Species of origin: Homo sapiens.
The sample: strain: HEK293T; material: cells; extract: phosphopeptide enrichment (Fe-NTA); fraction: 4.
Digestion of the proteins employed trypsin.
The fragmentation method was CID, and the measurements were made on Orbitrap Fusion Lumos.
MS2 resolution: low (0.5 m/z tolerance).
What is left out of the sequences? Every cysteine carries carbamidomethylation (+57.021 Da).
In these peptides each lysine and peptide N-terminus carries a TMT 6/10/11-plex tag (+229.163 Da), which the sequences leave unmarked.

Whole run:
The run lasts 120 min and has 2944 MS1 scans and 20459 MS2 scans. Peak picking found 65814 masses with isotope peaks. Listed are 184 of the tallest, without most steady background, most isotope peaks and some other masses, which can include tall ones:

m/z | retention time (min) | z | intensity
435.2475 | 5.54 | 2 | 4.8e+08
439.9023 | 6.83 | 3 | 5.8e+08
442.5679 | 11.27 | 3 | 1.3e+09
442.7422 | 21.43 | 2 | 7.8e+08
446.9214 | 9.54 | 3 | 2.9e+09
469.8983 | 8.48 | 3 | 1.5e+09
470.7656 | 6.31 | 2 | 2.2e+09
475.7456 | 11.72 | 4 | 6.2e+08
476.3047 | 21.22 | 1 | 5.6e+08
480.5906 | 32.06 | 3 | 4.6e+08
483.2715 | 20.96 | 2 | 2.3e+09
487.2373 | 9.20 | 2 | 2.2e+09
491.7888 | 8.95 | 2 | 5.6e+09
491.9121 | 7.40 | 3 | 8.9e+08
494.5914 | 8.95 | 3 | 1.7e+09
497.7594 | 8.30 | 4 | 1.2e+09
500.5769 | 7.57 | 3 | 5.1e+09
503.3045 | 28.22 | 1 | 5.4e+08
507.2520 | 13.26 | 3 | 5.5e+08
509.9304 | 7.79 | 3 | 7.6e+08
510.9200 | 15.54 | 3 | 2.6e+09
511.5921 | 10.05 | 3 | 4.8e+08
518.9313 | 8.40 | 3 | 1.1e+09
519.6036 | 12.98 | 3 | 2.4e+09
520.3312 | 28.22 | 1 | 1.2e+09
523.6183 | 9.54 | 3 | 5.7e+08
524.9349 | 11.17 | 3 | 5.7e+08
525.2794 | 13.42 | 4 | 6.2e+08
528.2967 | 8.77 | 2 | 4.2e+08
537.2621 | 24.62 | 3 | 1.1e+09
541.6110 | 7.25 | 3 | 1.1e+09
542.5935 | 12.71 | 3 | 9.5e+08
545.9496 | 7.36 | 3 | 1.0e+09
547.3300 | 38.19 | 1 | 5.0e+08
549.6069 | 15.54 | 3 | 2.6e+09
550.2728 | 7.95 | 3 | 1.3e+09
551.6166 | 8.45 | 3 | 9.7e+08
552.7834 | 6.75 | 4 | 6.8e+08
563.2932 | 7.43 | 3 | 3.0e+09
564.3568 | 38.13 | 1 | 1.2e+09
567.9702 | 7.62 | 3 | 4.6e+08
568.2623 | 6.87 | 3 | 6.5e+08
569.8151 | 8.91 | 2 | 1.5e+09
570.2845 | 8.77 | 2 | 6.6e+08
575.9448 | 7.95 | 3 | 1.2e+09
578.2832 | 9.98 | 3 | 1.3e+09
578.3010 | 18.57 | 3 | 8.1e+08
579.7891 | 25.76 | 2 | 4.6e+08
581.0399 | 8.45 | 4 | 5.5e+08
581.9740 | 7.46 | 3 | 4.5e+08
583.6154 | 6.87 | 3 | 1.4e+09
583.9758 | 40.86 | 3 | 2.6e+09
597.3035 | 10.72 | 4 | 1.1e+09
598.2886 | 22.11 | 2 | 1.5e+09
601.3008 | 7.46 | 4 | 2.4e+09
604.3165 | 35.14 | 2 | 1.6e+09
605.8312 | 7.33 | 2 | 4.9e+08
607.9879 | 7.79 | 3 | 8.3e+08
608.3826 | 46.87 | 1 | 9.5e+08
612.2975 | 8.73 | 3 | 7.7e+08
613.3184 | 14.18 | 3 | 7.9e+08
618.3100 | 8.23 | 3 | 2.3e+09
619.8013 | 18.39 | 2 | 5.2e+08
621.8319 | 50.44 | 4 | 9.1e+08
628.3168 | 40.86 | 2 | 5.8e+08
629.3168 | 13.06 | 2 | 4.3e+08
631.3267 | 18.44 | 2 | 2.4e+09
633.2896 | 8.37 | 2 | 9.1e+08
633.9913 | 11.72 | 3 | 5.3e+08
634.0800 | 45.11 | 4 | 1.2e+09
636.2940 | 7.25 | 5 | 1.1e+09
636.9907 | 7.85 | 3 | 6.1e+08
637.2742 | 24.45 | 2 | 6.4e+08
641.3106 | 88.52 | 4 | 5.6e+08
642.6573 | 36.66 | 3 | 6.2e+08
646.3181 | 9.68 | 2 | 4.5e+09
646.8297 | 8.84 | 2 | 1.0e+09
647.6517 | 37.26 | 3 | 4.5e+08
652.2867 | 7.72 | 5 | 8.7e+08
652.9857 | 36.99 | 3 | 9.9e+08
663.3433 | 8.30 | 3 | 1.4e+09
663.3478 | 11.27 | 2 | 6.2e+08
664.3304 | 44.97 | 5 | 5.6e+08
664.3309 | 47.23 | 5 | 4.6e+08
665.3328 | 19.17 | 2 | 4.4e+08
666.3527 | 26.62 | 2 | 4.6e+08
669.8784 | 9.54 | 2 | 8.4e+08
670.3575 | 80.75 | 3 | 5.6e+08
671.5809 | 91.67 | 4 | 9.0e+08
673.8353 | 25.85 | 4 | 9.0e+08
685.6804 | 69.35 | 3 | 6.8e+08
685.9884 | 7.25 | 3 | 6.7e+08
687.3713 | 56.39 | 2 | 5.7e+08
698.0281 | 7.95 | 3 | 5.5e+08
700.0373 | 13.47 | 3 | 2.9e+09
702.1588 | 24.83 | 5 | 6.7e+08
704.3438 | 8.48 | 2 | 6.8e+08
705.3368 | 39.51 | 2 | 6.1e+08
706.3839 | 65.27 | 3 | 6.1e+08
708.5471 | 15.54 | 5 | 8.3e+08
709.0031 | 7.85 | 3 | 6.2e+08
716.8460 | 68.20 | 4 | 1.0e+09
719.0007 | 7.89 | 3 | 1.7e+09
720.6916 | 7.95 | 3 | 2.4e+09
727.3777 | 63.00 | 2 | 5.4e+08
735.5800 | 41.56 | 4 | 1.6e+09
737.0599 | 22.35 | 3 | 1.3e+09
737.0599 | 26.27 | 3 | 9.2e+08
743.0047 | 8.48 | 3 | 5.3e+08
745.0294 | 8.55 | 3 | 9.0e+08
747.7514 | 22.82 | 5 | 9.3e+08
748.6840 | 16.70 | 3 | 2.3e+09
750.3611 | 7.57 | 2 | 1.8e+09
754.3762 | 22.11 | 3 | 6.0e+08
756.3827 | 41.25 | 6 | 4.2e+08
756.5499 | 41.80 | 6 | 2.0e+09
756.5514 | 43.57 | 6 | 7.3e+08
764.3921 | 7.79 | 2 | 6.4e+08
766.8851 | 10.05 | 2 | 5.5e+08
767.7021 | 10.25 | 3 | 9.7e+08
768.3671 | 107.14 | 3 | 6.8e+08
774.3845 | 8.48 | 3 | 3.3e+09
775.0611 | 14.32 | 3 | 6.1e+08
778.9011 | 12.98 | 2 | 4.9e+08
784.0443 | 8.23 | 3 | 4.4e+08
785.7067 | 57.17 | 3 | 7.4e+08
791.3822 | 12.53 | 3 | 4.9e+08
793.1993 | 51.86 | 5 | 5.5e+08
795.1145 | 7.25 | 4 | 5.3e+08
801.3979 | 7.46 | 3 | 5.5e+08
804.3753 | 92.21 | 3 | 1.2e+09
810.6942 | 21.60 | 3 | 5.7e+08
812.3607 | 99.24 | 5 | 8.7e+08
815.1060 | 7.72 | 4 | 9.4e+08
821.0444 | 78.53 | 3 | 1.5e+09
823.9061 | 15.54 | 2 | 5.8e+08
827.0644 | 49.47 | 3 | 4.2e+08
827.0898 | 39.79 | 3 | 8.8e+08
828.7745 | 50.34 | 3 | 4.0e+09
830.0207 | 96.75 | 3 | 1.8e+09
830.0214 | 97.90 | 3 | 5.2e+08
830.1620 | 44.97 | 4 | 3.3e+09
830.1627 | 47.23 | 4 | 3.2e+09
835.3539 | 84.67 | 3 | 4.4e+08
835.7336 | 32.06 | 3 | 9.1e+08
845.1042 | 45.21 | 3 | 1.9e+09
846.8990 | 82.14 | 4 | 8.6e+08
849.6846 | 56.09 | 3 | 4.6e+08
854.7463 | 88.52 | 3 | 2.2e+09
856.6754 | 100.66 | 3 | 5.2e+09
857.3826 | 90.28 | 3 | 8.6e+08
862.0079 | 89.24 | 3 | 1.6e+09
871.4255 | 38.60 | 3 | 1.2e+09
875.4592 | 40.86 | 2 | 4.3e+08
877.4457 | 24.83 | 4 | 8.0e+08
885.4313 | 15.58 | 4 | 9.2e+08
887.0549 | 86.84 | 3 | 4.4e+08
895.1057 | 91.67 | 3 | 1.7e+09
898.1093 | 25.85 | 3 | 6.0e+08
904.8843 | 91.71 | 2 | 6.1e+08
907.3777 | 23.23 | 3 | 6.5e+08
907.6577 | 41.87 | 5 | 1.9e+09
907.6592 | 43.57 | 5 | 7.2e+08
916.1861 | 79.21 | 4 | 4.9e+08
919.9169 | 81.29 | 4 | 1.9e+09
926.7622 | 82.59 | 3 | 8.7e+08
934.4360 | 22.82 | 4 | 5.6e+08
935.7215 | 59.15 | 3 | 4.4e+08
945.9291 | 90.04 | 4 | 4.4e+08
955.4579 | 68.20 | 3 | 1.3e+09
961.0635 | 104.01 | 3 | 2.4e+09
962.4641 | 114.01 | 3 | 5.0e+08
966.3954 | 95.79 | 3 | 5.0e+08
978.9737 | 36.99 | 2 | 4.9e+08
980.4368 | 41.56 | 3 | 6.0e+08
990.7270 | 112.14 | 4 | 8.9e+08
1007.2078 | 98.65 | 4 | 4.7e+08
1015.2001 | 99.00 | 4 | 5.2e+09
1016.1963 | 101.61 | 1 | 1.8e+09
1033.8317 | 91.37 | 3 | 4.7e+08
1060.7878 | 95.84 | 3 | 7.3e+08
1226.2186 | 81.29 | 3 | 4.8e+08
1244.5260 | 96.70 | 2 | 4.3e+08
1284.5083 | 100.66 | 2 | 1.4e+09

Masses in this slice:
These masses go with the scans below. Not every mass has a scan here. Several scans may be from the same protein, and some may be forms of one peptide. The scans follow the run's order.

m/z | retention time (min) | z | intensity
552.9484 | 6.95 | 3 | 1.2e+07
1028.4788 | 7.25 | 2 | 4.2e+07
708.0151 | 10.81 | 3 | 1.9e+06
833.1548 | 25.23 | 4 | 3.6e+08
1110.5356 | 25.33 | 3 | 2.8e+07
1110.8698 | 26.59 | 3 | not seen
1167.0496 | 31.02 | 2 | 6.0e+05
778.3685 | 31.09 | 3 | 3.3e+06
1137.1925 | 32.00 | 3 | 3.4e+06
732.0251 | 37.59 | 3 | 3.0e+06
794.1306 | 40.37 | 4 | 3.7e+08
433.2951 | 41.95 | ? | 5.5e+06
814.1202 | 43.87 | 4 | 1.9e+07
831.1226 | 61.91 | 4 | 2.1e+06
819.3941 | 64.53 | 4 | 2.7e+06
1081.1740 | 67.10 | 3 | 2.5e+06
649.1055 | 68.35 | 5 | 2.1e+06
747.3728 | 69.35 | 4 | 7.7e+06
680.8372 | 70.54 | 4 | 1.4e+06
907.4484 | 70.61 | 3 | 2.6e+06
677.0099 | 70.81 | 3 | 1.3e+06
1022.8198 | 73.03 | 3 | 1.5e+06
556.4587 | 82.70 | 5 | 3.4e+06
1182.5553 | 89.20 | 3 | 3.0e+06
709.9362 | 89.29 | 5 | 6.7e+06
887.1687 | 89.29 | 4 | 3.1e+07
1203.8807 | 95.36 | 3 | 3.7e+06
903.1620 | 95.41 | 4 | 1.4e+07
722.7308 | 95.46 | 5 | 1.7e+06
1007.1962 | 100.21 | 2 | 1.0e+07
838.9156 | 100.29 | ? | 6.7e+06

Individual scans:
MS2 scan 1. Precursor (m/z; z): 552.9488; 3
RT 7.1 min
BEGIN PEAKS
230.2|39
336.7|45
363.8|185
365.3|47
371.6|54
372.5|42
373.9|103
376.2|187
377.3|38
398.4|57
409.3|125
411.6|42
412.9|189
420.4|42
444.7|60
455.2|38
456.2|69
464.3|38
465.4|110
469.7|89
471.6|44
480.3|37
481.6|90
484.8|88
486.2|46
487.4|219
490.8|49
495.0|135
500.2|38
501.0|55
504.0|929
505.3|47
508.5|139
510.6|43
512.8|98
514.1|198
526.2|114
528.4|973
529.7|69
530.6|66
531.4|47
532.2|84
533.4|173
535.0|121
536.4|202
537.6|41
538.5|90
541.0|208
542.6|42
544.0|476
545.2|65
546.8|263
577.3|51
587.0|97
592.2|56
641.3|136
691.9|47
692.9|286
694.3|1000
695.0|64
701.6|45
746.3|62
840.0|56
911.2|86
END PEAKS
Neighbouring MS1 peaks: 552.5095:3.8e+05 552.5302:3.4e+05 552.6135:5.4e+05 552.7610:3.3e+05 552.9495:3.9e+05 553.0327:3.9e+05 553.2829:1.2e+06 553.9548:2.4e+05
Ions assigned: y1 = 376.2; y5^2+ = 373.9; y6^2+ = 409.3; y7^2+ = 444.7; b7 = 911.2; b7^2+ = 456.2; b8^2+ = 484.8; b10^2+ = 577.3; b11^2+ = 641.3; b9-H3PO4^2+ = 464.3; b10-H3PO4^2+ = 528.4; y2-NH3 or b3-H3PO4 = 487.4; y2 or b9-H2O^2+ = 504.0; y1 13C = 377.3
Best candidate: STS(ph)PSAAGGQQK (50%) or S(ph)TSPSAAGGQQK (15%) or STSPS(ph)AAGGQQK (15%) or ST(ph)SPSAAGGQQK (15%)
Positional isomers that this scan does not fully resolve.
From: Zinc finger protein 800 (ZNF800, Q2TB10)

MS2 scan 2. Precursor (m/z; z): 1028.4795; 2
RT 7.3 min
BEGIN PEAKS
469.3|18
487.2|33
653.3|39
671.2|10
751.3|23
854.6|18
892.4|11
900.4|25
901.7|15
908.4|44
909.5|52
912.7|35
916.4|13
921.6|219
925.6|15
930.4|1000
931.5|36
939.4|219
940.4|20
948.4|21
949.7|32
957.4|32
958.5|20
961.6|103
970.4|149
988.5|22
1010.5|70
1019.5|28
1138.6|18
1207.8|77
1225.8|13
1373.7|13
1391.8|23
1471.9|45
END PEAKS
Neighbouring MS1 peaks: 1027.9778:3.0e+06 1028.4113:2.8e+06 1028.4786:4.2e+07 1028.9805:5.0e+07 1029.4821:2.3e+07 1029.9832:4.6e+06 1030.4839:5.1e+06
Ions assigned: y5 = 487.2; y7 = 751.3; b6 = 854.6; b7 = 925.6; b9 = 1138.6; y7-H3PO4 = 653.3; y8-H2O = 900.4; b10-H3PO4 = 1207.8; b12-H3PO4 = 1471.9; precursor-H2O^2+ = 1019.5
Best candidate: THTTALAGRS(ph)PS(ph)PASGR (70%) or THTTALAGRS(ph)PSPAS(ph)GR (15%) or THTTALAGRSPS(ph)PAS(ph)GR (5%)
Positional isomers that this scan does not fully resolve.
From: Serine/arginine repetitive matrix protein 2 (SRRM2, Q9UQ35)

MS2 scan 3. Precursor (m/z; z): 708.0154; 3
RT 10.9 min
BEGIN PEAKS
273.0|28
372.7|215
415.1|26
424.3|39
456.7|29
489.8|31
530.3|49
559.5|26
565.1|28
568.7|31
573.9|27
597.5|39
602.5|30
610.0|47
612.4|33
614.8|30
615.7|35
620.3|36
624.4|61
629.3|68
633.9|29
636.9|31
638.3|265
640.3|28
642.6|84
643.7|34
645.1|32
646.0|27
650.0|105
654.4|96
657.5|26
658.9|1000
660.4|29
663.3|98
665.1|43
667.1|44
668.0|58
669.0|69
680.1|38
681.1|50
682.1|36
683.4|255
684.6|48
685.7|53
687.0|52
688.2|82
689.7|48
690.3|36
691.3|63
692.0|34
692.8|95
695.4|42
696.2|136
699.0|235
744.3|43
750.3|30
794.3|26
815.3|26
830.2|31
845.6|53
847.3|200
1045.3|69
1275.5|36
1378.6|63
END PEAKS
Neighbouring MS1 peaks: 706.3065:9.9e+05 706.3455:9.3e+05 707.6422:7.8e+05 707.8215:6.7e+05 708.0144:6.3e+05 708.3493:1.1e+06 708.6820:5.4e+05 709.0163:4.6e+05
Ions assigned: y7 = 750.3; y8 = 847.3; y12^2+ = 654.4; y13 = 1378.6; b4 = 629.3; b5 = 744.3; b5^2+ = 372.7; b6 = 815.3; b9^2+ = 573.9; b10 = 1275.5; b10^2+ = 638.3; b11^2+ = 687.0
Best candidate: RGEGDAPFSEPGTTSTQR (90%)
From: Serine/arginine repetitive matrix protein 2 (SRRM2, Q9UQ35)

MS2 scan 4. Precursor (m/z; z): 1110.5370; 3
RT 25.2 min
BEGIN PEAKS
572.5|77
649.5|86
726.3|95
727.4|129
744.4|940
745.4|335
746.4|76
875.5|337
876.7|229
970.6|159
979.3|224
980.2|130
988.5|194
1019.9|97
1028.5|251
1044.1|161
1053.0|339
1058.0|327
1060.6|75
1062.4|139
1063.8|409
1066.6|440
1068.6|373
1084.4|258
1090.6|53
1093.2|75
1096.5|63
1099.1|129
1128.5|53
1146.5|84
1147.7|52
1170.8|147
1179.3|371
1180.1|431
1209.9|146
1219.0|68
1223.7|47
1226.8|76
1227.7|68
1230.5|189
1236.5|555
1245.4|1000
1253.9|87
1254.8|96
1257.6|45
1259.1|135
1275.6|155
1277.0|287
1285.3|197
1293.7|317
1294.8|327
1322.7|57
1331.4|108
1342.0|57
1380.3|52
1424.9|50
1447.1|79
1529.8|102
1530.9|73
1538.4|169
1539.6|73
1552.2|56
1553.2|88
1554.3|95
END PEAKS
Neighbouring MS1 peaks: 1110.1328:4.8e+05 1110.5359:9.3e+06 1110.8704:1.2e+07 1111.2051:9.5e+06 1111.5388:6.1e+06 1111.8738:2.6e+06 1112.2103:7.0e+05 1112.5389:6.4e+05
Ions assigned: y4 = 649.5; y6 = 875.5; y9 = 1226.8; y20^2+ = 1209.9; y22^2+ = 1293.7; b3 = 572.5; b5 = 744.4; b9 = 1146.5; b10 = 1275.6; b18^2+ = 1053.0; b22^2+ = 1277.0; y16-H2O^2+ = 970.6; b5-H2O = 726.3; b5-NH3 = 727.4; b10-H2O = 1257.6; b21-H3PO4^2+ = 1179.3; b21-H2O^2+ = 1219.0; y16^2+ or y17-H3PO4^2+ = 979.3; b5 13C = 745.4; b9 13C = 1147.7
Best candidate: RGEGDAPFSEPGTTSTQRPSS(ph)PETATK (80%) or RGEGDAPFSEPGTTSTQRPS(ph)SPETATK (5%) or none of these (15%)
Positional isomers that this scan does not fully resolve.
From: Serine/arginine repetitive matrix protein 2 (SRRM2, Q9UQ35)

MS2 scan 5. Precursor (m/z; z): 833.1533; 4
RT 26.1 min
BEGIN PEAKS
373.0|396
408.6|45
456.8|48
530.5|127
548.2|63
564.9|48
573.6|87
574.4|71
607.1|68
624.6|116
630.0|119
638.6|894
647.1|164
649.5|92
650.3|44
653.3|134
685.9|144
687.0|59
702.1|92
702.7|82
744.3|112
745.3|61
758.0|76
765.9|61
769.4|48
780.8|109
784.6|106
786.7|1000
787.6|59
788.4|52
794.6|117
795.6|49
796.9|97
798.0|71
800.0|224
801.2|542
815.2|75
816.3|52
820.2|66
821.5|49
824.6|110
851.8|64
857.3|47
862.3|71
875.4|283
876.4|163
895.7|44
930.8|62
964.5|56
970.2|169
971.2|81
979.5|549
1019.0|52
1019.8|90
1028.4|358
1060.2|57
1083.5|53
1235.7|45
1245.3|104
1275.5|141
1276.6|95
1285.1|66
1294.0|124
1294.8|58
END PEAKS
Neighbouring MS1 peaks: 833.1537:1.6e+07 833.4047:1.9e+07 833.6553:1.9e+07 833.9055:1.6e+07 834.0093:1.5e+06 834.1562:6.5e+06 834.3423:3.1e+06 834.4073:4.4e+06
Against scan 3, the neutral mass is about 1207.56 Da heavier. Recurring here: scan 3's b5, b5^2+, b6, b9^2+, b10 and b10^2+.
Ions assigned: y3 = 548.2; y4 = 649.5; y6 = 875.4; y16^2+ = 979.5; y17^2+ = 1028.4; y17^3+ = 685.9; y22^2+ = 1294.0; b5 = 744.3; b5^2+ = 373.0; b6 = 815.2; b7^2+ = 456.8; b8^2+ = 530.5; b9^2+ = 573.6; b10 = 1275.5; b10^2+ = 638.6; b13^2+ = 765.9; b18^3+ = 702.1; b21-H3PO4^3+ = 786.7; y16^3+ or y17-H3PO4^3+ = 653.3; y4 13C = 650.3; b5 13C = 745.3; y6 13C = 876.4
Best candidate: RGEGDAPFSEPGTTSTQRPSS(ph)PETATK (70%) or RGEGDAPFSEPGTTSTQRPS(ph)SPETATK (15%) or RGEGDAPFSEPGTTS(ph)TQRPSSPETATK (5%)
Positional isomers that this scan does not fully resolve.
From: Serine/arginine repetitive matrix protein 2 (SRRM2, Q9UQ35)

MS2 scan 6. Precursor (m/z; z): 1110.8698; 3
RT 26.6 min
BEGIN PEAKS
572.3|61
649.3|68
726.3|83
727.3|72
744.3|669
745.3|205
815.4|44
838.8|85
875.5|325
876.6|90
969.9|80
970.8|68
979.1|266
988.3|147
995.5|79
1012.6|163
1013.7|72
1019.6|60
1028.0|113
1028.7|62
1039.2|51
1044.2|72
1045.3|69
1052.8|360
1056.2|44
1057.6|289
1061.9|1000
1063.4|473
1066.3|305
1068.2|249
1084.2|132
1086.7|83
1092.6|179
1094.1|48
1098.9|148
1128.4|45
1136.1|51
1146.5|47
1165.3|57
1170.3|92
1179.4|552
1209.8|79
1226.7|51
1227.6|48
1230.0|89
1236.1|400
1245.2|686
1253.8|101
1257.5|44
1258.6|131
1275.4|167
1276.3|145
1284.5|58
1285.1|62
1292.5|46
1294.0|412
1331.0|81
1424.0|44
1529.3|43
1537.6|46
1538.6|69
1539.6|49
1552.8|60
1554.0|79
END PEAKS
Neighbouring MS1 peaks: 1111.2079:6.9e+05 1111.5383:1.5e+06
Ions assigned: y4 = 649.3; y6 = 875.5; y9 = 1226.7; y17^2+ = 1028.0; y18^2+ = 1092.6; y22^2+ = 1294.0; b3 = 572.3; b5 = 744.3; b6 = 815.4; b9 = 1146.5; b10 = 1275.4; b18^2+ = 1052.8; y24-H3PO4^2+ = 1331.0; b5-H2O = 726.3; b10-H2O = 1257.5; b21-H3PO4^2+ = 1179.4; y17-H3PO4^2+ or y16^2+ = 979.1; b10-NH3 or y21^2+ = 1258.6; b5 13C = 745.3; y6 13C = 876.6; b10 13C = 1276.3
Best candidate: RGEGDAPFSEPGTTSTQRPSS(ph)PETATK at M+1 (90%) or RGEGDAPFSEPGTTSTQRPS(ph)SPETATK at M+1 (5%)
Positional isomers that this scan does not fully resolve.
From: Serine/arginine repetitive matrix protein 2 (SRRM2, Q9UQ35)

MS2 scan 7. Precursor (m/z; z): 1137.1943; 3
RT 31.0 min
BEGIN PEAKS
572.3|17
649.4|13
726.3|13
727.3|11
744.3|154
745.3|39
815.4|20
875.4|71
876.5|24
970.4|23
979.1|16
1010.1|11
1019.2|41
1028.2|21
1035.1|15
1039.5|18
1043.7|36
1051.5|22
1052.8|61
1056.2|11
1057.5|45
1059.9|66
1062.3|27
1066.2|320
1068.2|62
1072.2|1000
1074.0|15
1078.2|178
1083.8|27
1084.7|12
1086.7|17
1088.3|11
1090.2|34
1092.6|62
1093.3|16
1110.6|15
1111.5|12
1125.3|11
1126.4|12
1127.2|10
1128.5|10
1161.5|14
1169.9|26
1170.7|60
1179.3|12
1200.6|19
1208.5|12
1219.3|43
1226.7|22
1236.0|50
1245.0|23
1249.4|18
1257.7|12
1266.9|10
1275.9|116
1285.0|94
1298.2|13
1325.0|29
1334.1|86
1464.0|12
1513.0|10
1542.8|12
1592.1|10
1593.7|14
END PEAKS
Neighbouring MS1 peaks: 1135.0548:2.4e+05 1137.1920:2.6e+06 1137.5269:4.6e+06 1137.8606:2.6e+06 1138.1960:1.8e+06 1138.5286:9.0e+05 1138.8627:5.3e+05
Ions assigned: y6 = 875.4; y9 = 1226.7; y17^2+ = 1068.2; y22^2+ = 1334.1; b5 = 744.3; b10 = 1275.9; y16-H3PO4^2+ = 970.4; y17-H3PO4^2+ = 1019.2; b18-H3PO4^2+ = 1043.7; b21-H3PO4^2+ = 1219.3; y22-H3PO4^2+ or y10-H3PO4 = 1285.0; b5 13C = 745.3; y6 13C = 876.5
Best candidate: RGEGDAPFSEPGTTST(ph)QRPSS(ph)PETATK (20%) or RGEGDAPFSEPGTTS(ph)TQRPSS(ph)PETATK (20%) or RGEGDAPFSEPGTTSTQRPS(ph)S(ph)PETATK (20%) or RGEGDAPFSEPGT(ph)TSTQRPSS(ph)PETATK (10%) or none of these (30%)
Positional isomers that this scan does not fully resolve.
From: Serine/arginine repetitive matrix protein 2 (SRRM2, Q9UQ35), if the peptide is right

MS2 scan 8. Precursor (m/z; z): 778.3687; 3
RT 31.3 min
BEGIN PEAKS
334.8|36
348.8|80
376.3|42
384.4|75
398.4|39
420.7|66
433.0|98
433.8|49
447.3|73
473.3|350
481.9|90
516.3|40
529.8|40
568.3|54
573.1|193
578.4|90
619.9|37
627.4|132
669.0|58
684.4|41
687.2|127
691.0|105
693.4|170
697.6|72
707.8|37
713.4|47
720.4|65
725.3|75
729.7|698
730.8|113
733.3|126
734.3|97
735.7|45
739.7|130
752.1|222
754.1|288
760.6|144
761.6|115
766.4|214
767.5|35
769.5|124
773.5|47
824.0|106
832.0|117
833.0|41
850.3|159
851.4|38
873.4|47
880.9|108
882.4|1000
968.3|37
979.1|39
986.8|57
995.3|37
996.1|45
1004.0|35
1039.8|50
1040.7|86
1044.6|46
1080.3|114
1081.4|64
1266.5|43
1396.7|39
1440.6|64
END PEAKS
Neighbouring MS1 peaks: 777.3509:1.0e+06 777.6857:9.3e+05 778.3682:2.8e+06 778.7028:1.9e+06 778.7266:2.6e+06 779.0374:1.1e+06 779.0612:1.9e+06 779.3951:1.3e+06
Ions assigned: y5 = 573.1; y6 = 687.2; y7 = 850.3; y9 = 1080.3; y11 = 1266.5; y13 = 1440.6; b5^2+ = 447.3; b9^2+ = 627.4; b12^2+ = 824.0; b13^2+ = 880.9; b16^2+ = 1044.6; b3-H3PO4 = 568.3; b4-H3PO4^2+ = 348.8; b5-H3PO4^2+ = 398.4; b6-H3PO4 = 882.4; b9-H3PO4^2+ = 578.4; b11-H3PO4^2+ = 693.4; b11-H2O^2+ = 733.3; b13-H3PO4^2+ = 832.0; b16-H3PO4^2+ = 995.3; y7 13C = 851.4; y9 13C = 1081.4
Best candidate: RIS(ph)QVSSGETEYNPTEAR (95%)
From: Neurobeachin-like protein 2 (NBEAL2, Q6ZNJ1)

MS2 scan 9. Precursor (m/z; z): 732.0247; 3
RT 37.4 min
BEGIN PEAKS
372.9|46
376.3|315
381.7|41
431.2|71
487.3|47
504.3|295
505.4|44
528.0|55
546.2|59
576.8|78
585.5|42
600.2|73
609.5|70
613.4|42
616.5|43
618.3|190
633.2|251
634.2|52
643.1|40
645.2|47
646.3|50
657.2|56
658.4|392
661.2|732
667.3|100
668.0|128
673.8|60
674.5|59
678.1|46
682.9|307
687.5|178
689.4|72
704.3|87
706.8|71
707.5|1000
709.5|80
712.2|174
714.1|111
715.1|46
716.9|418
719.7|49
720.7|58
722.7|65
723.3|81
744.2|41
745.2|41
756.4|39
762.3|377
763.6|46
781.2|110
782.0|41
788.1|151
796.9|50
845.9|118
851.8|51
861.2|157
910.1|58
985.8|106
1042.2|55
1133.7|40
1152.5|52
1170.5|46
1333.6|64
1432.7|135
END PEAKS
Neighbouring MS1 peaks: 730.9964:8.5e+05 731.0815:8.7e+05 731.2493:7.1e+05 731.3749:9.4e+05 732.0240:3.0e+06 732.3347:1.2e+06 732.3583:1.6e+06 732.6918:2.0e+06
Ions assigned: y1 = 376.3; y2 = 504.3; y3 = 633.2; y4 = 762.3; y4^2+ = 381.7; y5^2+ = 431.2; b3 = 600.2; b5 = 788.1; b8 = 1170.5; b9 = 1333.6; b9^2+ = 667.3; b10 = 1432.7; b10^2+ = 716.9; b11^2+ = 781.2; b12^2+ = 845.9; y4-H2O = 744.2; b8-H2O = 1152.5; b9-H3PO4^2+ = 618.3; b9-H2O^2+ = 658.4; b10-H3PO4^2+ = 668.0; b12-H3PO4^2+ = 796.9; y5 or b13-H3PO4^2+ = 861.2; y2 13C = 505.4; y3 13C = 634.2
Best candidate: LQETSS(ph)QSYVEEQK (60%) or LQETS(ph)SQSYVEEQK (25%) or LQETSSQS(ph)YVEEQK (5%) or LQET(ph)SSQSYVEEQK (5%)
Positional isomers that this scan does not fully resolve.
From: Protein KRI1 homolog (KRI1, Q8N9T8)

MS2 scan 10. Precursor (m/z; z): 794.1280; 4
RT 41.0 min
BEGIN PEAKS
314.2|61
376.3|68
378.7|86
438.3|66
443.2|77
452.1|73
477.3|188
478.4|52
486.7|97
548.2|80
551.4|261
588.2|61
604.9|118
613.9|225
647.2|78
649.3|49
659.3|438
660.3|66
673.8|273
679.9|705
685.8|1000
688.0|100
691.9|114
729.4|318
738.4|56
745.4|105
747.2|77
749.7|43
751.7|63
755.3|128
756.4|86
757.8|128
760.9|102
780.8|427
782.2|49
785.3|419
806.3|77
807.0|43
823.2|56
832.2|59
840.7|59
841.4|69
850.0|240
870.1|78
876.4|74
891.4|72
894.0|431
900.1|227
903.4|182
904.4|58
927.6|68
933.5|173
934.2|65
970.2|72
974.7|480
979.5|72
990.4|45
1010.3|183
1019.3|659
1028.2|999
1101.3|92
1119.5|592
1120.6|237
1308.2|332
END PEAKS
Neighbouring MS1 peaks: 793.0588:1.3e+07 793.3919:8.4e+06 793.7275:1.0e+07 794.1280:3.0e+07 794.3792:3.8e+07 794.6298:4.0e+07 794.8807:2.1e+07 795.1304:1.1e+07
Ions assigned: y1 = 376.3; y2 = 477.3; y3 = 548.2; y4 = 729.4; y9^2+ = 613.9; y10^2+ = 691.9; y13^2+ = 850.0; y17^2+ = 1028.2; y17^3+ = 685.8; b4 = 588.2; b5 = 659.3; b6^2+ = 378.7; b7 = 903.4; b8 = 990.4; b9 = 1119.5; b12^2+ = 688.0; b17^2+ = 974.7; y14-H2O^2+ = 891.4; y19^3+ or y12-H3PO4^2+ = 757.8; b5 13C = 660.3; b7 13C = 904.4; b9 13C = 1120.6
Best candidate: GEGDAPFSEPGTTSTQRPSSPET(ph)ATK (55%) or GEGDAPFSEPGTTSTQRPSS(ph)PETATK (35%) or GEGDAPFSEPGTTSTQRPS(ph)SPETATK (5%)
Positional isomers that this scan does not fully resolve.
From: Serine/arginine repetitive matrix protein 2 (SRRM2, Q9UQ35)

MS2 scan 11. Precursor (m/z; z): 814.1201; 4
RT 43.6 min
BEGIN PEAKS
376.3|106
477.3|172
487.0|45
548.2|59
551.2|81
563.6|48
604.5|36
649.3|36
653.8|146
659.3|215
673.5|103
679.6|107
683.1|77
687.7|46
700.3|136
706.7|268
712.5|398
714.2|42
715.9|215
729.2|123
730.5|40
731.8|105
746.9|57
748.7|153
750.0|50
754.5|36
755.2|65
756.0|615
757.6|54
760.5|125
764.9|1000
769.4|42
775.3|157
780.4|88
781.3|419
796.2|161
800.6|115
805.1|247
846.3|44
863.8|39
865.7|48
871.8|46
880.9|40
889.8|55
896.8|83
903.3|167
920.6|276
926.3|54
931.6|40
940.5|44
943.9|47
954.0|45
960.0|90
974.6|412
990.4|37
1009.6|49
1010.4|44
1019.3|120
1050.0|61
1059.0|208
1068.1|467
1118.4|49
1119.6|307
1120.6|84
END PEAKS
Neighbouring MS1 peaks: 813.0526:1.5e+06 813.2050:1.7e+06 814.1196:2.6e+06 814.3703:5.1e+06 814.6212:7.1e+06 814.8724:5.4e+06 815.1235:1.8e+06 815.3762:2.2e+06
Ions assigned: y1 = 376.3; y2 = 477.3; y3 = 548.2; y4 = 729.2; y9^2+ = 653.8; y10^2+ = 731.8; y14^2+ = 940.5; y17^2+ = 1068.1; y17^3+ = 712.5; b5 = 659.3; b7 = 903.3; b8 = 990.4; b9 = 1119.6; b16^2+ = 896.8; b17^2+ = 974.6; y5-H3PO4 = 760.5; y11-H3PO4^2+ = 746.9; y17-H2O^2+ = 1059.0; y16^2+ or y17-H3PO4^2+ = 1019.3; b9 13C = 1120.6
Best candidate: GEGDAPFSEPGTTSTQRPSS(ph)PET(ph)ATK (55%) or GEGDAPFSEPGTTSTQRPS(ph)S(ph)PETATK (30%) or GEGDAPFSEPGTTSTQRPS(ph)SPET(ph)ATK (10%)
Positional isomers that this scan does not fully resolve.
From: Serine/arginine repetitive matrix protein 2 (SRRM2, Q9UQ35)

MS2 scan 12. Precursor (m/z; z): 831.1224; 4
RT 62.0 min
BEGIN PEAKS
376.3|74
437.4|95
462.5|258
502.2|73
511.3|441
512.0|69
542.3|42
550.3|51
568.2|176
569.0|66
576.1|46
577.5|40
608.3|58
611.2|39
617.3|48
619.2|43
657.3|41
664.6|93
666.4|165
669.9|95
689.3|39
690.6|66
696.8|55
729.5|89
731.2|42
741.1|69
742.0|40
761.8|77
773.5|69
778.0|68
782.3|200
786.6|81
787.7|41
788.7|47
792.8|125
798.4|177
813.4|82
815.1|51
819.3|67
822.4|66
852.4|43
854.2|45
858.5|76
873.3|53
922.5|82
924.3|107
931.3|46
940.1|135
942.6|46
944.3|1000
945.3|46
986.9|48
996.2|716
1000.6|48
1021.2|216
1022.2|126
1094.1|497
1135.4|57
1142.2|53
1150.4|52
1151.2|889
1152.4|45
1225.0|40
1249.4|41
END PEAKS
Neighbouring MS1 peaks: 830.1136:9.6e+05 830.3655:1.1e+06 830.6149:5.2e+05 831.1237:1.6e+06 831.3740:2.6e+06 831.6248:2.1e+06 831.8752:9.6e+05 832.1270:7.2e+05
Ions assigned: y5 = 611.2; y8 = 924.3; y9 = 1021.2; y9^2+ = 511.3; y10 = 1135.4; y10^2+ = 568.2; y12^2+ = 666.4; y22^2+ = 1225.0; b6 = 873.3; b6^2+ = 437.4; b16^2+ = 996.2; b18^2+ = 1094.1; b19^2+ = 1151.2; y7-H3PO4 = 729.5; y12-H3PO4^2+ = 617.3; b4-H3PO4 = 550.3; b11-H3PO4^2+ = 669.9; b15-H2O^2+ = 922.5; y9-H3PO4^2+ or y8^2+ = 462.5; y9 13C = 1022.2
Best candidate: HGGS(ph)PQPLATT(ph)PLSQEPVNPPSEAS(ph)PTR (40%) or HGGS(ph)PQPLAT(ph)TPLSQEPVNPPSEAS(ph)PTR (30%) or none of these (30%)
Positional isomers that this scan does not fully resolve.
From: Serine/arginine repetitive matrix protein 2 (SRRM2, Q9UQ35), if the peptide is right

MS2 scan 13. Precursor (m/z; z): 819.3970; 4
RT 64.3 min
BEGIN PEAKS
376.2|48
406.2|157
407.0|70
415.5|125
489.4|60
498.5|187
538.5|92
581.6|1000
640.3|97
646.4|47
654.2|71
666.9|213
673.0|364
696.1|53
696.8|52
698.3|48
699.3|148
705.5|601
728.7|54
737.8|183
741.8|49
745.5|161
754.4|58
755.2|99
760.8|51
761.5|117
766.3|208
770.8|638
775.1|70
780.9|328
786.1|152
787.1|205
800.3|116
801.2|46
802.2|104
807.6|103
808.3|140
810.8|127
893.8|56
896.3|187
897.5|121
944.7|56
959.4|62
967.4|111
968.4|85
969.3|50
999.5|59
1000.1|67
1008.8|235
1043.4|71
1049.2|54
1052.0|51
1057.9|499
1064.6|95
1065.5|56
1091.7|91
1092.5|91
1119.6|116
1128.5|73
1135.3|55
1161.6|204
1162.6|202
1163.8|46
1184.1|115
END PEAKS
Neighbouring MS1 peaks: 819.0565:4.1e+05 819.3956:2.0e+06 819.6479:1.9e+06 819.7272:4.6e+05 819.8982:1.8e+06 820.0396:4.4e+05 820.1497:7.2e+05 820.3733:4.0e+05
Ions assigned: y6 = 698.3; y8 = 896.3; y9 = 967.4; y10 = 1064.6; y11 = 1161.6; y11^2+ = 581.6; b3 = 489.4; b17^2+ = 1057.9; b17^3+ = 705.5; b6-H3PO4^2+ = 406.2; b8-H3PO4^2+ = 538.5; b17-H3PO4^2+ = 1008.8; b17-H3PO4^3+ = 673.0; b18^3+ or b19-H3PO4^3+ = 737.8; y8 13C = 897.5; y9 13C = 968.4; y10 13C = 1065.5
Best candidate: SATRPS(ph)PS(ph)PERSSTGPEPPAPTPLLAER (25%) or SATRPS(ph)PSPERSS(ph)TGPEPPAPTPLLAER (15%) or SATRPS(ph)PSPERS(ph)STGPEPPAPTPLLAER (15%) or SATRPS(ph)PSPERSST(ph)GPEPPAPTPLLAER (10%) or none of these (35%)
Positional isomers that this scan does not fully resolve.
From: Serine/arginine repetitive matrix protein 2 (SRRM2, Q9UQ35), if the peptide is right

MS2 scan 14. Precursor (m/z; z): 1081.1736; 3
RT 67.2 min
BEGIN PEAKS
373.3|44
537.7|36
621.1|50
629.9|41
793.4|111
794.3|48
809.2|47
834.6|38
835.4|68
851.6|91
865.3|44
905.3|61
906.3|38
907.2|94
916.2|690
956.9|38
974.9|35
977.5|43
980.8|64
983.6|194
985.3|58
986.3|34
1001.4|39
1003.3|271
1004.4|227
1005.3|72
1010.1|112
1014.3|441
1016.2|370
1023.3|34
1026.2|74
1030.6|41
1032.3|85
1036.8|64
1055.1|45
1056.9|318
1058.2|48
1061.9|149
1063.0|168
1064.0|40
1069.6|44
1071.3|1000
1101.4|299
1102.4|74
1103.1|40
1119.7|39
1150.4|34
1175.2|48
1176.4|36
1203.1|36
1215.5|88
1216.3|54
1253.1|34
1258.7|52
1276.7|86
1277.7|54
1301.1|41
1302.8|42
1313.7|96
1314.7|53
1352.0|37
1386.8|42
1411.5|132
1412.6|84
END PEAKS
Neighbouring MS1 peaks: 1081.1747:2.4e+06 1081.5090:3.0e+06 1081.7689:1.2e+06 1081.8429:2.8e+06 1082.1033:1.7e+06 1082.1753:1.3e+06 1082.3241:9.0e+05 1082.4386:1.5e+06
Ions assigned: y3 = 373.3; y7 = 907.2; y9 = 1101.4; y10 = 1215.5; y12 = 1411.5; y17^2+ = 983.6; b6 = 793.4; b11 = 1276.7; b15^2+ = 851.6; b16^2+ = 916.2; b18^2+ = 1014.3; b19^2+ = 1071.3; b20^2+ = 1119.7; y7-H3PO4 = 809.2; y9-H3PO4 = 1003.3; y12-H3PO4 = 1313.7; b11-H2O = 1258.7; b19-H2O^2+ = 1061.9; b22-H3PO4^2+ = 1203.1; b24-H3PO4^2+ = 1302.8; b6 13C = 794.3; y9 13C = 1102.4; y10 13C = 1216.3; b11 13C = 1277.7; y12-H3PO4 13C = 1314.7; y12 13C = 1412.6
Best candidate: HGGSPQPLATTPLSQEPVNPPS(ph)EAS(ph)PTR (90%) or HGGSPQPLATTPLSQEPVNPPSEAS(ph)PT(ph)R (5%)
Positional isomers that this scan does not fully resolve.
From: Serine/arginine repetitive matrix protein 2 (SRRM2, Q9UQ35)

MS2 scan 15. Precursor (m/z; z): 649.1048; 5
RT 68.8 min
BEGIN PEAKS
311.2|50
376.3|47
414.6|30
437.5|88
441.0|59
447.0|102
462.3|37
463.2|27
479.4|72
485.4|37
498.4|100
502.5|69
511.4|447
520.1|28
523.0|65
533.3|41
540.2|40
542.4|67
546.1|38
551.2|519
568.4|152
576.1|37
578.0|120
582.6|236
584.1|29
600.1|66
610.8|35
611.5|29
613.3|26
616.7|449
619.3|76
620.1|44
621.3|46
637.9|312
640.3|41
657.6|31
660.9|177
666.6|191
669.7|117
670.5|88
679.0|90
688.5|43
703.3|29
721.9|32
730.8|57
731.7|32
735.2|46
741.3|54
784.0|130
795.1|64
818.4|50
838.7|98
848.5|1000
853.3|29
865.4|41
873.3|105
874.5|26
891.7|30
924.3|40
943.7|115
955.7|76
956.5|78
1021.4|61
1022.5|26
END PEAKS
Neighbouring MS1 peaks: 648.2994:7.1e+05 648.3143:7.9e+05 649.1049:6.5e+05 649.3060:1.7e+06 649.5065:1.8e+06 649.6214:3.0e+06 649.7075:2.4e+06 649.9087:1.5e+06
Ions assigned: y4 = 540.2; y8 = 924.3; y9 = 1021.4; y9^2+ = 511.4; y10^2+ = 568.4; y12^2+ = 666.6; y15^2+ = 838.7; y17^2+ = 943.7; b6 = 873.3; b6^2+ = 437.5; b9^2+ = 578.0; b13^2+ = 784.0; y9 13C = 1022.5
Best candidate: HGGS(ph)PQPLATTPLSQEPVNPPSEAS(ph)PTR (75%) or HGGS(ph)PQPLATTPLSQEPVNPPSEASPT(ph)R (10%) or HGGSPQPLATT(ph)PLSQEPVNPPSEAS(ph)PTR (10%)
Positional isomers that this scan does not fully resolve.
From: Serine/arginine repetitive matrix protein 2 (SRRM2, Q9UQ35)

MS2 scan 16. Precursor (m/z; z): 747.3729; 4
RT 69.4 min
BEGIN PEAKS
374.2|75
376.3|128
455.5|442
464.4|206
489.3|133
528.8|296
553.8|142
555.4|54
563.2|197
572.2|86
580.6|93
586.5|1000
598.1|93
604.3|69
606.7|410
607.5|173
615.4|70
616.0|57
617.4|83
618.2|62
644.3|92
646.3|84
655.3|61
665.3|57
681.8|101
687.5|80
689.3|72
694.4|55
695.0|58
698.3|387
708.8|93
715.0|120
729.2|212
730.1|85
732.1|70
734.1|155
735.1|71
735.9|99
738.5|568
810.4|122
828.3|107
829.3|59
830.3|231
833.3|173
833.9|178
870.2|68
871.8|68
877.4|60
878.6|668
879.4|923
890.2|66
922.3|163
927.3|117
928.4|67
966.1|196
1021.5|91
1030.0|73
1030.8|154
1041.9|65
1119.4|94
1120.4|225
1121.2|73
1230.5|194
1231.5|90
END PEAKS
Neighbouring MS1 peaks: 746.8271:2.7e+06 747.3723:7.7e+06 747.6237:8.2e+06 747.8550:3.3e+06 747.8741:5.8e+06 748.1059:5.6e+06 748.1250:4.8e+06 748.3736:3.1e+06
Ions assigned: y1 = 376.3; y2 = 489.3; y10^2+ = 738.5; y13^2+ = 879.4; y13^3+ = 586.5; y14^2+ = 922.3; y14^3+ = 615.4; y15^2+ = 966.1; y16^2+ = 1030.8; b3 = 555.4; b6 = 828.3; b7 = 927.3; b10 = 1230.5; y10-H3PO4^2+ = 689.3; b6-H2O = 810.4; b11-H2O^2+ = 655.3; y12^2+ or y13-H3PO4^2+ = 830.3; b6 13C = 829.3; b7 13C = 928.4; b10 13C = 1231.5
Best candidate: VEPADSVESSPPSITHS(ph)PQNELK (90%) or VEPADSVESSPPSIT(ph)HSPQNELK (5%)
Positional isomers that this scan does not fully resolve.
From: Zinc finger protein 800 (ZNF800, Q2TB10)

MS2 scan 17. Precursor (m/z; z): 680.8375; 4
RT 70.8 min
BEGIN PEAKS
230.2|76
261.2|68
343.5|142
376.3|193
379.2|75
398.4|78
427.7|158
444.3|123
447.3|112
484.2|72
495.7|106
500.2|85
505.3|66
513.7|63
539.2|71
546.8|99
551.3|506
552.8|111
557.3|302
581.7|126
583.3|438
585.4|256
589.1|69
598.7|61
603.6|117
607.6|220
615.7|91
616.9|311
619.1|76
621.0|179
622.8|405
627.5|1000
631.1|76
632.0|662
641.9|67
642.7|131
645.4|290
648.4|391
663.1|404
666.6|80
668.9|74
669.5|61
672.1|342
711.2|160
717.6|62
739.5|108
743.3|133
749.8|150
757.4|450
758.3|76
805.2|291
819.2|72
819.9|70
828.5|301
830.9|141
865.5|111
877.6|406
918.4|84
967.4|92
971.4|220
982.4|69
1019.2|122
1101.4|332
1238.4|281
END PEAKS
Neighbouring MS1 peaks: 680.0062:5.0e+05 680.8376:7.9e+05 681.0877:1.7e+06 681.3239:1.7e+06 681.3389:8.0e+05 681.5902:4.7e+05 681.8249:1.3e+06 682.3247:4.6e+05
Ions assigned: y1 = 376.3; y6^2+ = 447.3; y9^2+ = 616.9; y14^2+ = 877.6; y14^3+ = 585.4; y16^2+ = 982.4; b3 = 589.1; b5 = 757.4; b7 = 967.4; b14^2+ = 830.9; y6-H3PO4^2+ = 398.4; y13-H2O^2+ = 819.9; b15-H3PO4^2+ = 865.5; y14-H3PO4^2+ or y13^2+ = 828.5; b5 13C = 758.3
Best candidate: TEEPAPIPISHSATS(ph)PPGS(ph)VK (90%)
From: Sal-like protein 1 (SALL1, Q9NSC2)

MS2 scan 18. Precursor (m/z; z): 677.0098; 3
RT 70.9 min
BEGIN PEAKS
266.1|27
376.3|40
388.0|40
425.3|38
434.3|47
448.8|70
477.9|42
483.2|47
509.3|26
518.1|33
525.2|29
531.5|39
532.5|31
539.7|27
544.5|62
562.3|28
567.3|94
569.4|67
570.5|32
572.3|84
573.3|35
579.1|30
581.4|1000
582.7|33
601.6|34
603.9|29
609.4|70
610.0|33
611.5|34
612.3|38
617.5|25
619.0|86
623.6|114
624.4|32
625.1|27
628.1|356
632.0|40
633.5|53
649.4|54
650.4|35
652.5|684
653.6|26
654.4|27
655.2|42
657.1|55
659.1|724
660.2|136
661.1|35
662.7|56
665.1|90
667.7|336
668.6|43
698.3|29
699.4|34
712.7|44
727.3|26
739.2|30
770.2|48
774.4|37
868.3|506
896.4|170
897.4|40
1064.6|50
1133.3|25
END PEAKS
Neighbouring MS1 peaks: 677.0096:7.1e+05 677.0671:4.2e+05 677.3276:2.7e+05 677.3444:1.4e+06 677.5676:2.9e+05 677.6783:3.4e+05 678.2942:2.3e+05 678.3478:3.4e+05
Ions assigned: y6 = 698.3; y8 = 896.4; y8^2+ = 448.8; y10 = 1064.6; y11^2+ = 581.4; b5 = 739.2; b6 = 868.3; b9 = 1133.3; y11-H2O^2+ = 572.3; b9^2+ or b3-H2O = 567.3; y8 13C = 897.4
Best candidate: SS(ph)TGPEPPAPTPLLAER (50%) or S(ph)STGPEPPAPTPLLAER (25%) or SST(ph)GPEPPAPTPLLAER (15%)
Positional isomers that this scan does not fully resolve.
From: Serine/arginine repetitive matrix protein 2 (SRRM2, Q9UQ35)

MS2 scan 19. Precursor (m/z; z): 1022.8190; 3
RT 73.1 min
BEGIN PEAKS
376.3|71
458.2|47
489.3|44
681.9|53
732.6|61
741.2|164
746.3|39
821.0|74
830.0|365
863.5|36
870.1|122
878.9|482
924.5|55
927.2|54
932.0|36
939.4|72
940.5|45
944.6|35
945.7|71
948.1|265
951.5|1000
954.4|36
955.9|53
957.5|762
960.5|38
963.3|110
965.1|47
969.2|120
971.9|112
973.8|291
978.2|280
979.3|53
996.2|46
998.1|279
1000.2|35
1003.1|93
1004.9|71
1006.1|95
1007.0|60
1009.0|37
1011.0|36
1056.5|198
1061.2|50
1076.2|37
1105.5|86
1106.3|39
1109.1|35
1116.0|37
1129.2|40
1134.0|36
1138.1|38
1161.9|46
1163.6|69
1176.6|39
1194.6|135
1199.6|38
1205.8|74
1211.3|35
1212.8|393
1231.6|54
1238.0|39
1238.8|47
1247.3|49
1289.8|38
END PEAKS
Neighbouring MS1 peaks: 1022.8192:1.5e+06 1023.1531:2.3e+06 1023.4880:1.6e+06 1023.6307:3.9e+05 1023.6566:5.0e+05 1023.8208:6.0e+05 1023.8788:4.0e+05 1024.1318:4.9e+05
Relative to scan 16, this peptide measures about 79.97 Da heavier. Recurring here: that scan's y1, y2 and y13^2+. Shifted by that mass, divided by the ion's charge: that scan's y15^2+ to 1006.1.
Ions assigned: y1 = 376.3; y2 = 489.3; y6 = 957.5; y13^2+ = 878.9; y15^2+ = 1006.1; b2 = 458.2; b5 = 741.2; b8 = 1056.5; b16^2+ = 971.9; y13-H2O^2+ = 870.1; y13-H3PO4^2+ or y12^2+ = 830.0
Best candidate: VEPADSVESS(ph)PPSITHS(ph)PQNELK (75%) or VEPADSVES(ph)SPPSITHS(ph)PQNELK (10%) or VEPADSVESS(ph)PPSIT(ph)HSPQNELK (5%)
Positional isomers that this scan does not fully resolve.
From: Zinc finger protein 800 (ZNF800, Q2TB10)

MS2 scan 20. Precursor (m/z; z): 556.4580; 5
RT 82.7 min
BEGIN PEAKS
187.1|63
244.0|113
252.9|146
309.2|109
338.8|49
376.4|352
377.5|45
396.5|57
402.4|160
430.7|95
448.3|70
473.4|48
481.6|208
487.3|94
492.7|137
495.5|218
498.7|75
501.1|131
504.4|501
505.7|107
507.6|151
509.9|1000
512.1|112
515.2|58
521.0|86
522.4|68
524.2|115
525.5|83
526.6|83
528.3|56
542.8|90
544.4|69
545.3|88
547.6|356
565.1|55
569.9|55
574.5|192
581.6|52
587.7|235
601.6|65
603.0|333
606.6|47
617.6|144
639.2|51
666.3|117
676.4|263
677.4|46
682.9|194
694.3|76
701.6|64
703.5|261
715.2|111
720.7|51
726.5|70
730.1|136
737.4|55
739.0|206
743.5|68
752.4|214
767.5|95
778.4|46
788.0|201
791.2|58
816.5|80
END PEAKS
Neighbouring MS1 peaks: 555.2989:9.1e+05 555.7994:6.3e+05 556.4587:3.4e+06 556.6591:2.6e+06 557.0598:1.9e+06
Ions assigned: y1 = 376.4; y2 = 504.4; y2^2+ = 252.9; y3 = 617.6; y3^2+ = 309.2; y7^2+ = 481.6; y8^2+ = 509.9; y9^2+ = 574.5; y10^2+ = 603.0; b2 = 448.3; b3 = 547.6; b4 = 676.4; b11^2+ = 752.4; b12^2+ = 788.0; b13^2+ = 816.5; y2-NH3 = 487.3; b11-H3PO4^2+ = 703.5; b12-H3PO4^2+ = 739.0; b13-H3PO4^2+ = 767.5; y1 13C = 377.5; b4 13C = 677.4
Best candidate: AFVEDS(ph)EDEDGAGEGGSSLLQK (99%)
From: Protein KRI1 homolog (KRI1, Q8N9T8)

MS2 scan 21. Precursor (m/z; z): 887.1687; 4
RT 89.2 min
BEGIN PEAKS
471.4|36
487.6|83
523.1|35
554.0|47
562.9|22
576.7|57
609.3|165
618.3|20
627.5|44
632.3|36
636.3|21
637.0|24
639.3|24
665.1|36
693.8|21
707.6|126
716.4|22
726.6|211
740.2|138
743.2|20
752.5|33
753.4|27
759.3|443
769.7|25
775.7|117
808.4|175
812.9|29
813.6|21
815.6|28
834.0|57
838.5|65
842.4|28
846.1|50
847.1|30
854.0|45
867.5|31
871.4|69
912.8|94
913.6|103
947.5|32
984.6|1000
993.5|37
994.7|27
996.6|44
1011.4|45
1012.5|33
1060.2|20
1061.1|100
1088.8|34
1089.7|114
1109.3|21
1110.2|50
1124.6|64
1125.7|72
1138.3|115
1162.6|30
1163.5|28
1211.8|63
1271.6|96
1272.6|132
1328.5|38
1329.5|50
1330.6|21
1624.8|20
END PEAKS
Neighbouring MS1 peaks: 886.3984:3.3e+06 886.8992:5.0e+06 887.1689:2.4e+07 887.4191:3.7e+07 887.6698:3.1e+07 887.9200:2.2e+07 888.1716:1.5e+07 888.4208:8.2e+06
Ions assigned: y6^2+ = 487.6; y10^2+ = 716.4; y14^2+ = 912.8; y14^3+ = 609.3; y15^2+ = 996.6; y16^2+ = 1061.1; y17^3+ = 740.2; y18^3+ = 759.3; y19^3+ = 808.4; b2 = 471.4; b4 = 639.3; b5 = 752.5; b6 = 867.5; b8 = 1011.4; b9 = 1124.6; b10 = 1271.6; b11 = 1328.5; y13-H3PO4^2+ = 815.6; y15-H3PO4^2+ = 947.5; y18-H3PO4^3+ = 726.6; y19-H3PO4^2+ = 1162.6; y19-H3PO4^3+ = 775.7; b17-H2O^2+ = 984.6; y18^2+ or b20-H3PO4^2+ = 1138.3; b8 13C = 1012.5
Best candidate: QLPALDGSLM(ox)GPES(ph)PPAQEEEAPVS(ph)PHK (99%)
From: Protein KRI1 homolog (KRI1, Q8N9T8)

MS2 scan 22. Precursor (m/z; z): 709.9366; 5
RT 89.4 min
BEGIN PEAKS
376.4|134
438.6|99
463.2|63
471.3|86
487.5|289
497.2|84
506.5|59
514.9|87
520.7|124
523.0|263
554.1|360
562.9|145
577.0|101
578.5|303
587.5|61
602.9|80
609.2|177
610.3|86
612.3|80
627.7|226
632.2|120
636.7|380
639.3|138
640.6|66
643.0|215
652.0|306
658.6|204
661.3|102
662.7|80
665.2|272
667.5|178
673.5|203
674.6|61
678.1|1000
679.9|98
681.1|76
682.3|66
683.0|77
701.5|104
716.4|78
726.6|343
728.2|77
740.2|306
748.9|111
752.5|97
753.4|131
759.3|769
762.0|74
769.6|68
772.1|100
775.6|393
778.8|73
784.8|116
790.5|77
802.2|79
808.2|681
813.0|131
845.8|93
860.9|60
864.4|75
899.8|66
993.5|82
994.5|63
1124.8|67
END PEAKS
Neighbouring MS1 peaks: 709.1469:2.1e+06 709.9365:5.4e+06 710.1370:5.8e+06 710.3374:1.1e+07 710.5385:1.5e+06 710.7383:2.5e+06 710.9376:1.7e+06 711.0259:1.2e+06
The same neutral mass as scan 21, at another charge and at about the same time. Shared peaks include that scan's b5, b9, y6^2+, y10^2+, y14^3+, y17^3+, y18^3+ and y19^3+.
Ions assigned: y1 = 376.4; y6^2+ = 487.5; y7^2+ = 523.0; y8^2+ = 587.5; y9^2+ = 652.0; y10^2+ = 716.4; y14^3+ = 609.2; y17^3+ = 740.2; y18^3+ = 759.3; y19^3+ = 808.2; y20^3+ = 845.8; b2 = 471.3; b4 = 639.3; b5 = 752.5; b9 = 1124.8; y10-H3PO4^2+ = 667.5; y18-H3PO4^3+ = 726.6; y19-H3PO4^3+ = 775.6; b15-H3PO4^2+ = 860.9
Best candidate: QLPALDGSLM(ox)GPES(ph)PPAQEEEAPVS(ph)PHK (98%)
From: Protein KRI1 homolog (KRI1, Q8N9T8)

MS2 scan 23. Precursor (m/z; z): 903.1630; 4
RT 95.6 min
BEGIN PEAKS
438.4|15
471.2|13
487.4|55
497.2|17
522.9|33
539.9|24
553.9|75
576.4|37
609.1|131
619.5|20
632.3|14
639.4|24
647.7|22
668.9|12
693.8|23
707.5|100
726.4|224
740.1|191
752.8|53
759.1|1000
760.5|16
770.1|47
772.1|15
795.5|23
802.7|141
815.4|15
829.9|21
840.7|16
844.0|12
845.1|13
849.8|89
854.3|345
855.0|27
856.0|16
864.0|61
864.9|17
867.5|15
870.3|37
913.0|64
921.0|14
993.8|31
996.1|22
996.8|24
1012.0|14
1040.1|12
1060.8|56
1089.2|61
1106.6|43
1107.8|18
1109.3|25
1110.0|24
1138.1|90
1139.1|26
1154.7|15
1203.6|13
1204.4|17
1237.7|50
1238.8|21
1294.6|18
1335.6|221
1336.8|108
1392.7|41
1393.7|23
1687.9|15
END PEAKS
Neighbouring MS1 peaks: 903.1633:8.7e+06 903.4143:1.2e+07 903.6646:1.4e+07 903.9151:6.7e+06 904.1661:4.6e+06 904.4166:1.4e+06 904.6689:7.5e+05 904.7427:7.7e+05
Compared with scan 22, this peptide measures about 63.98 Da heavier. The peaks in common include that scan's b4, y6^2+, y7^2+, y14^3+, y17^3+ and y18^3+.
Ions assigned: y6^2+ = 487.4; y7^2+ = 522.9; y14^2+ = 913.0; y14^3+ = 609.1; y15^2+ = 996.8; y17^3+ = 740.1; y18^2+ = 1138.1; y18^3+ = 759.1; y19^3+ = 802.7; b4 = 639.4; b10 = 1335.6; b11 = 1392.7; y14-H3PO4^2+ = 864.0; y18-H3PO4^2+ = 1089.2; y18-H3PO4^3+ = 726.4; b8-H3PO4 = 993.8; b9-H3PO4 = 1106.6; b10-H3PO4 = 1237.7; b14-H3PO4 = 1687.9; y17-H3PO4^3+ or y10-H2O^2+ = 707.5; b9-H3PO4 13C = 1107.8; b10-H3PO4 13C = 1238.8; b11 13C = 1393.7
Best candidate: QLPALDGS(ph)LMGPES(ph)PPAQEEEAPVS(ph)PHK (95%)
From: Protein KRI1 homolog (KRI1, Q8N9T8)

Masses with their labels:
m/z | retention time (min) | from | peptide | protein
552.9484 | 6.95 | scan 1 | STS(ph)PSAAGGQQK (site uncertain) | ZNF800
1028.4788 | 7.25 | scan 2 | THTTALAGRS(ph)PS(ph)PASGR (site uncertain) | SRRM2
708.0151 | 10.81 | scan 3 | RGEGDAPFSEPGTTSTQR | SRRM2
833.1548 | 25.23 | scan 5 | RGEGDAPFSEPGTTSTQRPSS(ph)PETATK (site uncertain) | SRRM2
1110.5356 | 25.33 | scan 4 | RGEGDAPFSEPGTTSTQRPSS(ph)PETATK (site uncertain) | SRRM2
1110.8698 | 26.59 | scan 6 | RGEGDAPFSEPGTTSTQRPSS(ph)PETATK at M+1 (site uncertain) | SRRM2
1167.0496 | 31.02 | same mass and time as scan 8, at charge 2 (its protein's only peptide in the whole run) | RIS(ph)QVSSGETEYNPTEAR | NBEAL2 (rests on one peptide)
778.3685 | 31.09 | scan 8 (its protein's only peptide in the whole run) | RIS(ph)QVSSGETEYNPTEAR | NBEAL2 (rests on one peptide)
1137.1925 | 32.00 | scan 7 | RGEGDAPFSEPGTTST(ph)QRPSS(ph)PETATK (only a guess) | SRRM2, if the peptide is right
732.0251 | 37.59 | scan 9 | LQETSS(ph)QSYVEEQK (site uncertain) | KRI1
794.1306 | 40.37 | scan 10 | GEGDAPFSEPGTTSTQRPSSPET(ph)ATK (site uncertain) | SRRM2
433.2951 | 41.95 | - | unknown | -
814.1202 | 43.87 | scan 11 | GEGDAPFSEPGTTSTQRPSS(ph)PET(ph)ATK (site uncertain) | SRRM2
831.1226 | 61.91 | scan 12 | HGGS(ph)PQPLATT(ph)PLSQEPVNPPSEAS(ph)PTR (only a guess) | SRRM2, if the peptide is right
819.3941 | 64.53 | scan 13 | SATRPS(ph)PS(ph)PERSSTGPEPPAPTPLLAER (only a guess) | SRRM2, if the peptide is right
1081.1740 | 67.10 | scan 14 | HGGSPQPLATTPLSQEPVNPPS(ph)EAS(ph)PTR (site uncertain) | SRRM2
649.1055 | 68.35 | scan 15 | HGGS(ph)PQPLATTPLSQEPVNPPSEAS(ph)PTR (site uncertain) | SRRM2
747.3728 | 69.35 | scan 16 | VEPADSVESSPPSITHS(ph)PQNELK (site uncertain) | ZNF800
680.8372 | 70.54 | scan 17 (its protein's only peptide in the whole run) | TEEPAPIPISHSATS(ph)PPGS(ph)VK | SALL1 (rests on one peptide)
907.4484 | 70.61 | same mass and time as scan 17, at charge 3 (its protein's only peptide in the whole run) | TEEPAPIPISHSATS(ph)PPGS(ph)VK | SALL1 (rests on one peptide)
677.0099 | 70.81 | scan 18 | SS(ph)TGPEPPAPTPLLAER (site uncertain) | SRRM2
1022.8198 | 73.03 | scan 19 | VEPADSVESS(ph)PPSITHS(ph)PQNELK (site uncertain) | ZNF800
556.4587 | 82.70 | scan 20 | AFVEDS(ph)EDEDGAGEGGSSLLQK | KRI1
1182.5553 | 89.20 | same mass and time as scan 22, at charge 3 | QLPALDGSLM(ox)GPES(ph)PPAQEEEAPVS(ph)PHK | KRI1
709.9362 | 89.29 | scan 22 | QLPALDGSLM(ox)GPES(ph)PPAQEEEAPVS(ph)PHK | KRI1
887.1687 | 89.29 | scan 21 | QLPALDGSLM(ox)GPES(ph)PPAQEEEAPVS(ph)PHK | KRI1
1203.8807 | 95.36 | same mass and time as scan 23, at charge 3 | QLPALDGS(ph)LMGPES(ph)PPAQEEEAPVS(ph)PHK | KRI1
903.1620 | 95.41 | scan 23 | QLPALDGS(ph)LMGPES(ph)PPAQEEEAPVS(ph)PHK | KRI1
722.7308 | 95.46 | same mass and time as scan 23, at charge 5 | QLPALDGS(ph)LMGPES(ph)PPAQEEEAPVS(ph)PHK | KRI1
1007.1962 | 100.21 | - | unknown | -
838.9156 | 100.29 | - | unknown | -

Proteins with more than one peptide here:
- Scans 1, 16 and 19: 2 peptides of Zinc finger protein 800 (ZNF800, Q2TB10). These scans cover residues 410-432 and 460-471 of its 664 residues.
- Scans 2, 3, 4, 5, 6, 10, 11, 14, 15 and 18: 6 peptides of Serine/arginine repetitive matrix protein 2 (SRRM2, Q9UQ35). These scans cover residues 286-329 and 357-401 of its 2752 residues. Scans 7, 12 and 13 may belong here too.
- Scans 9, 20, 21, 22 and 23: 3 peptides of Protein KRI1 homolog (KRI1, Q8N9T8). These scans cover residues 145-158, 166-187 and 615-642 of its 703 residues.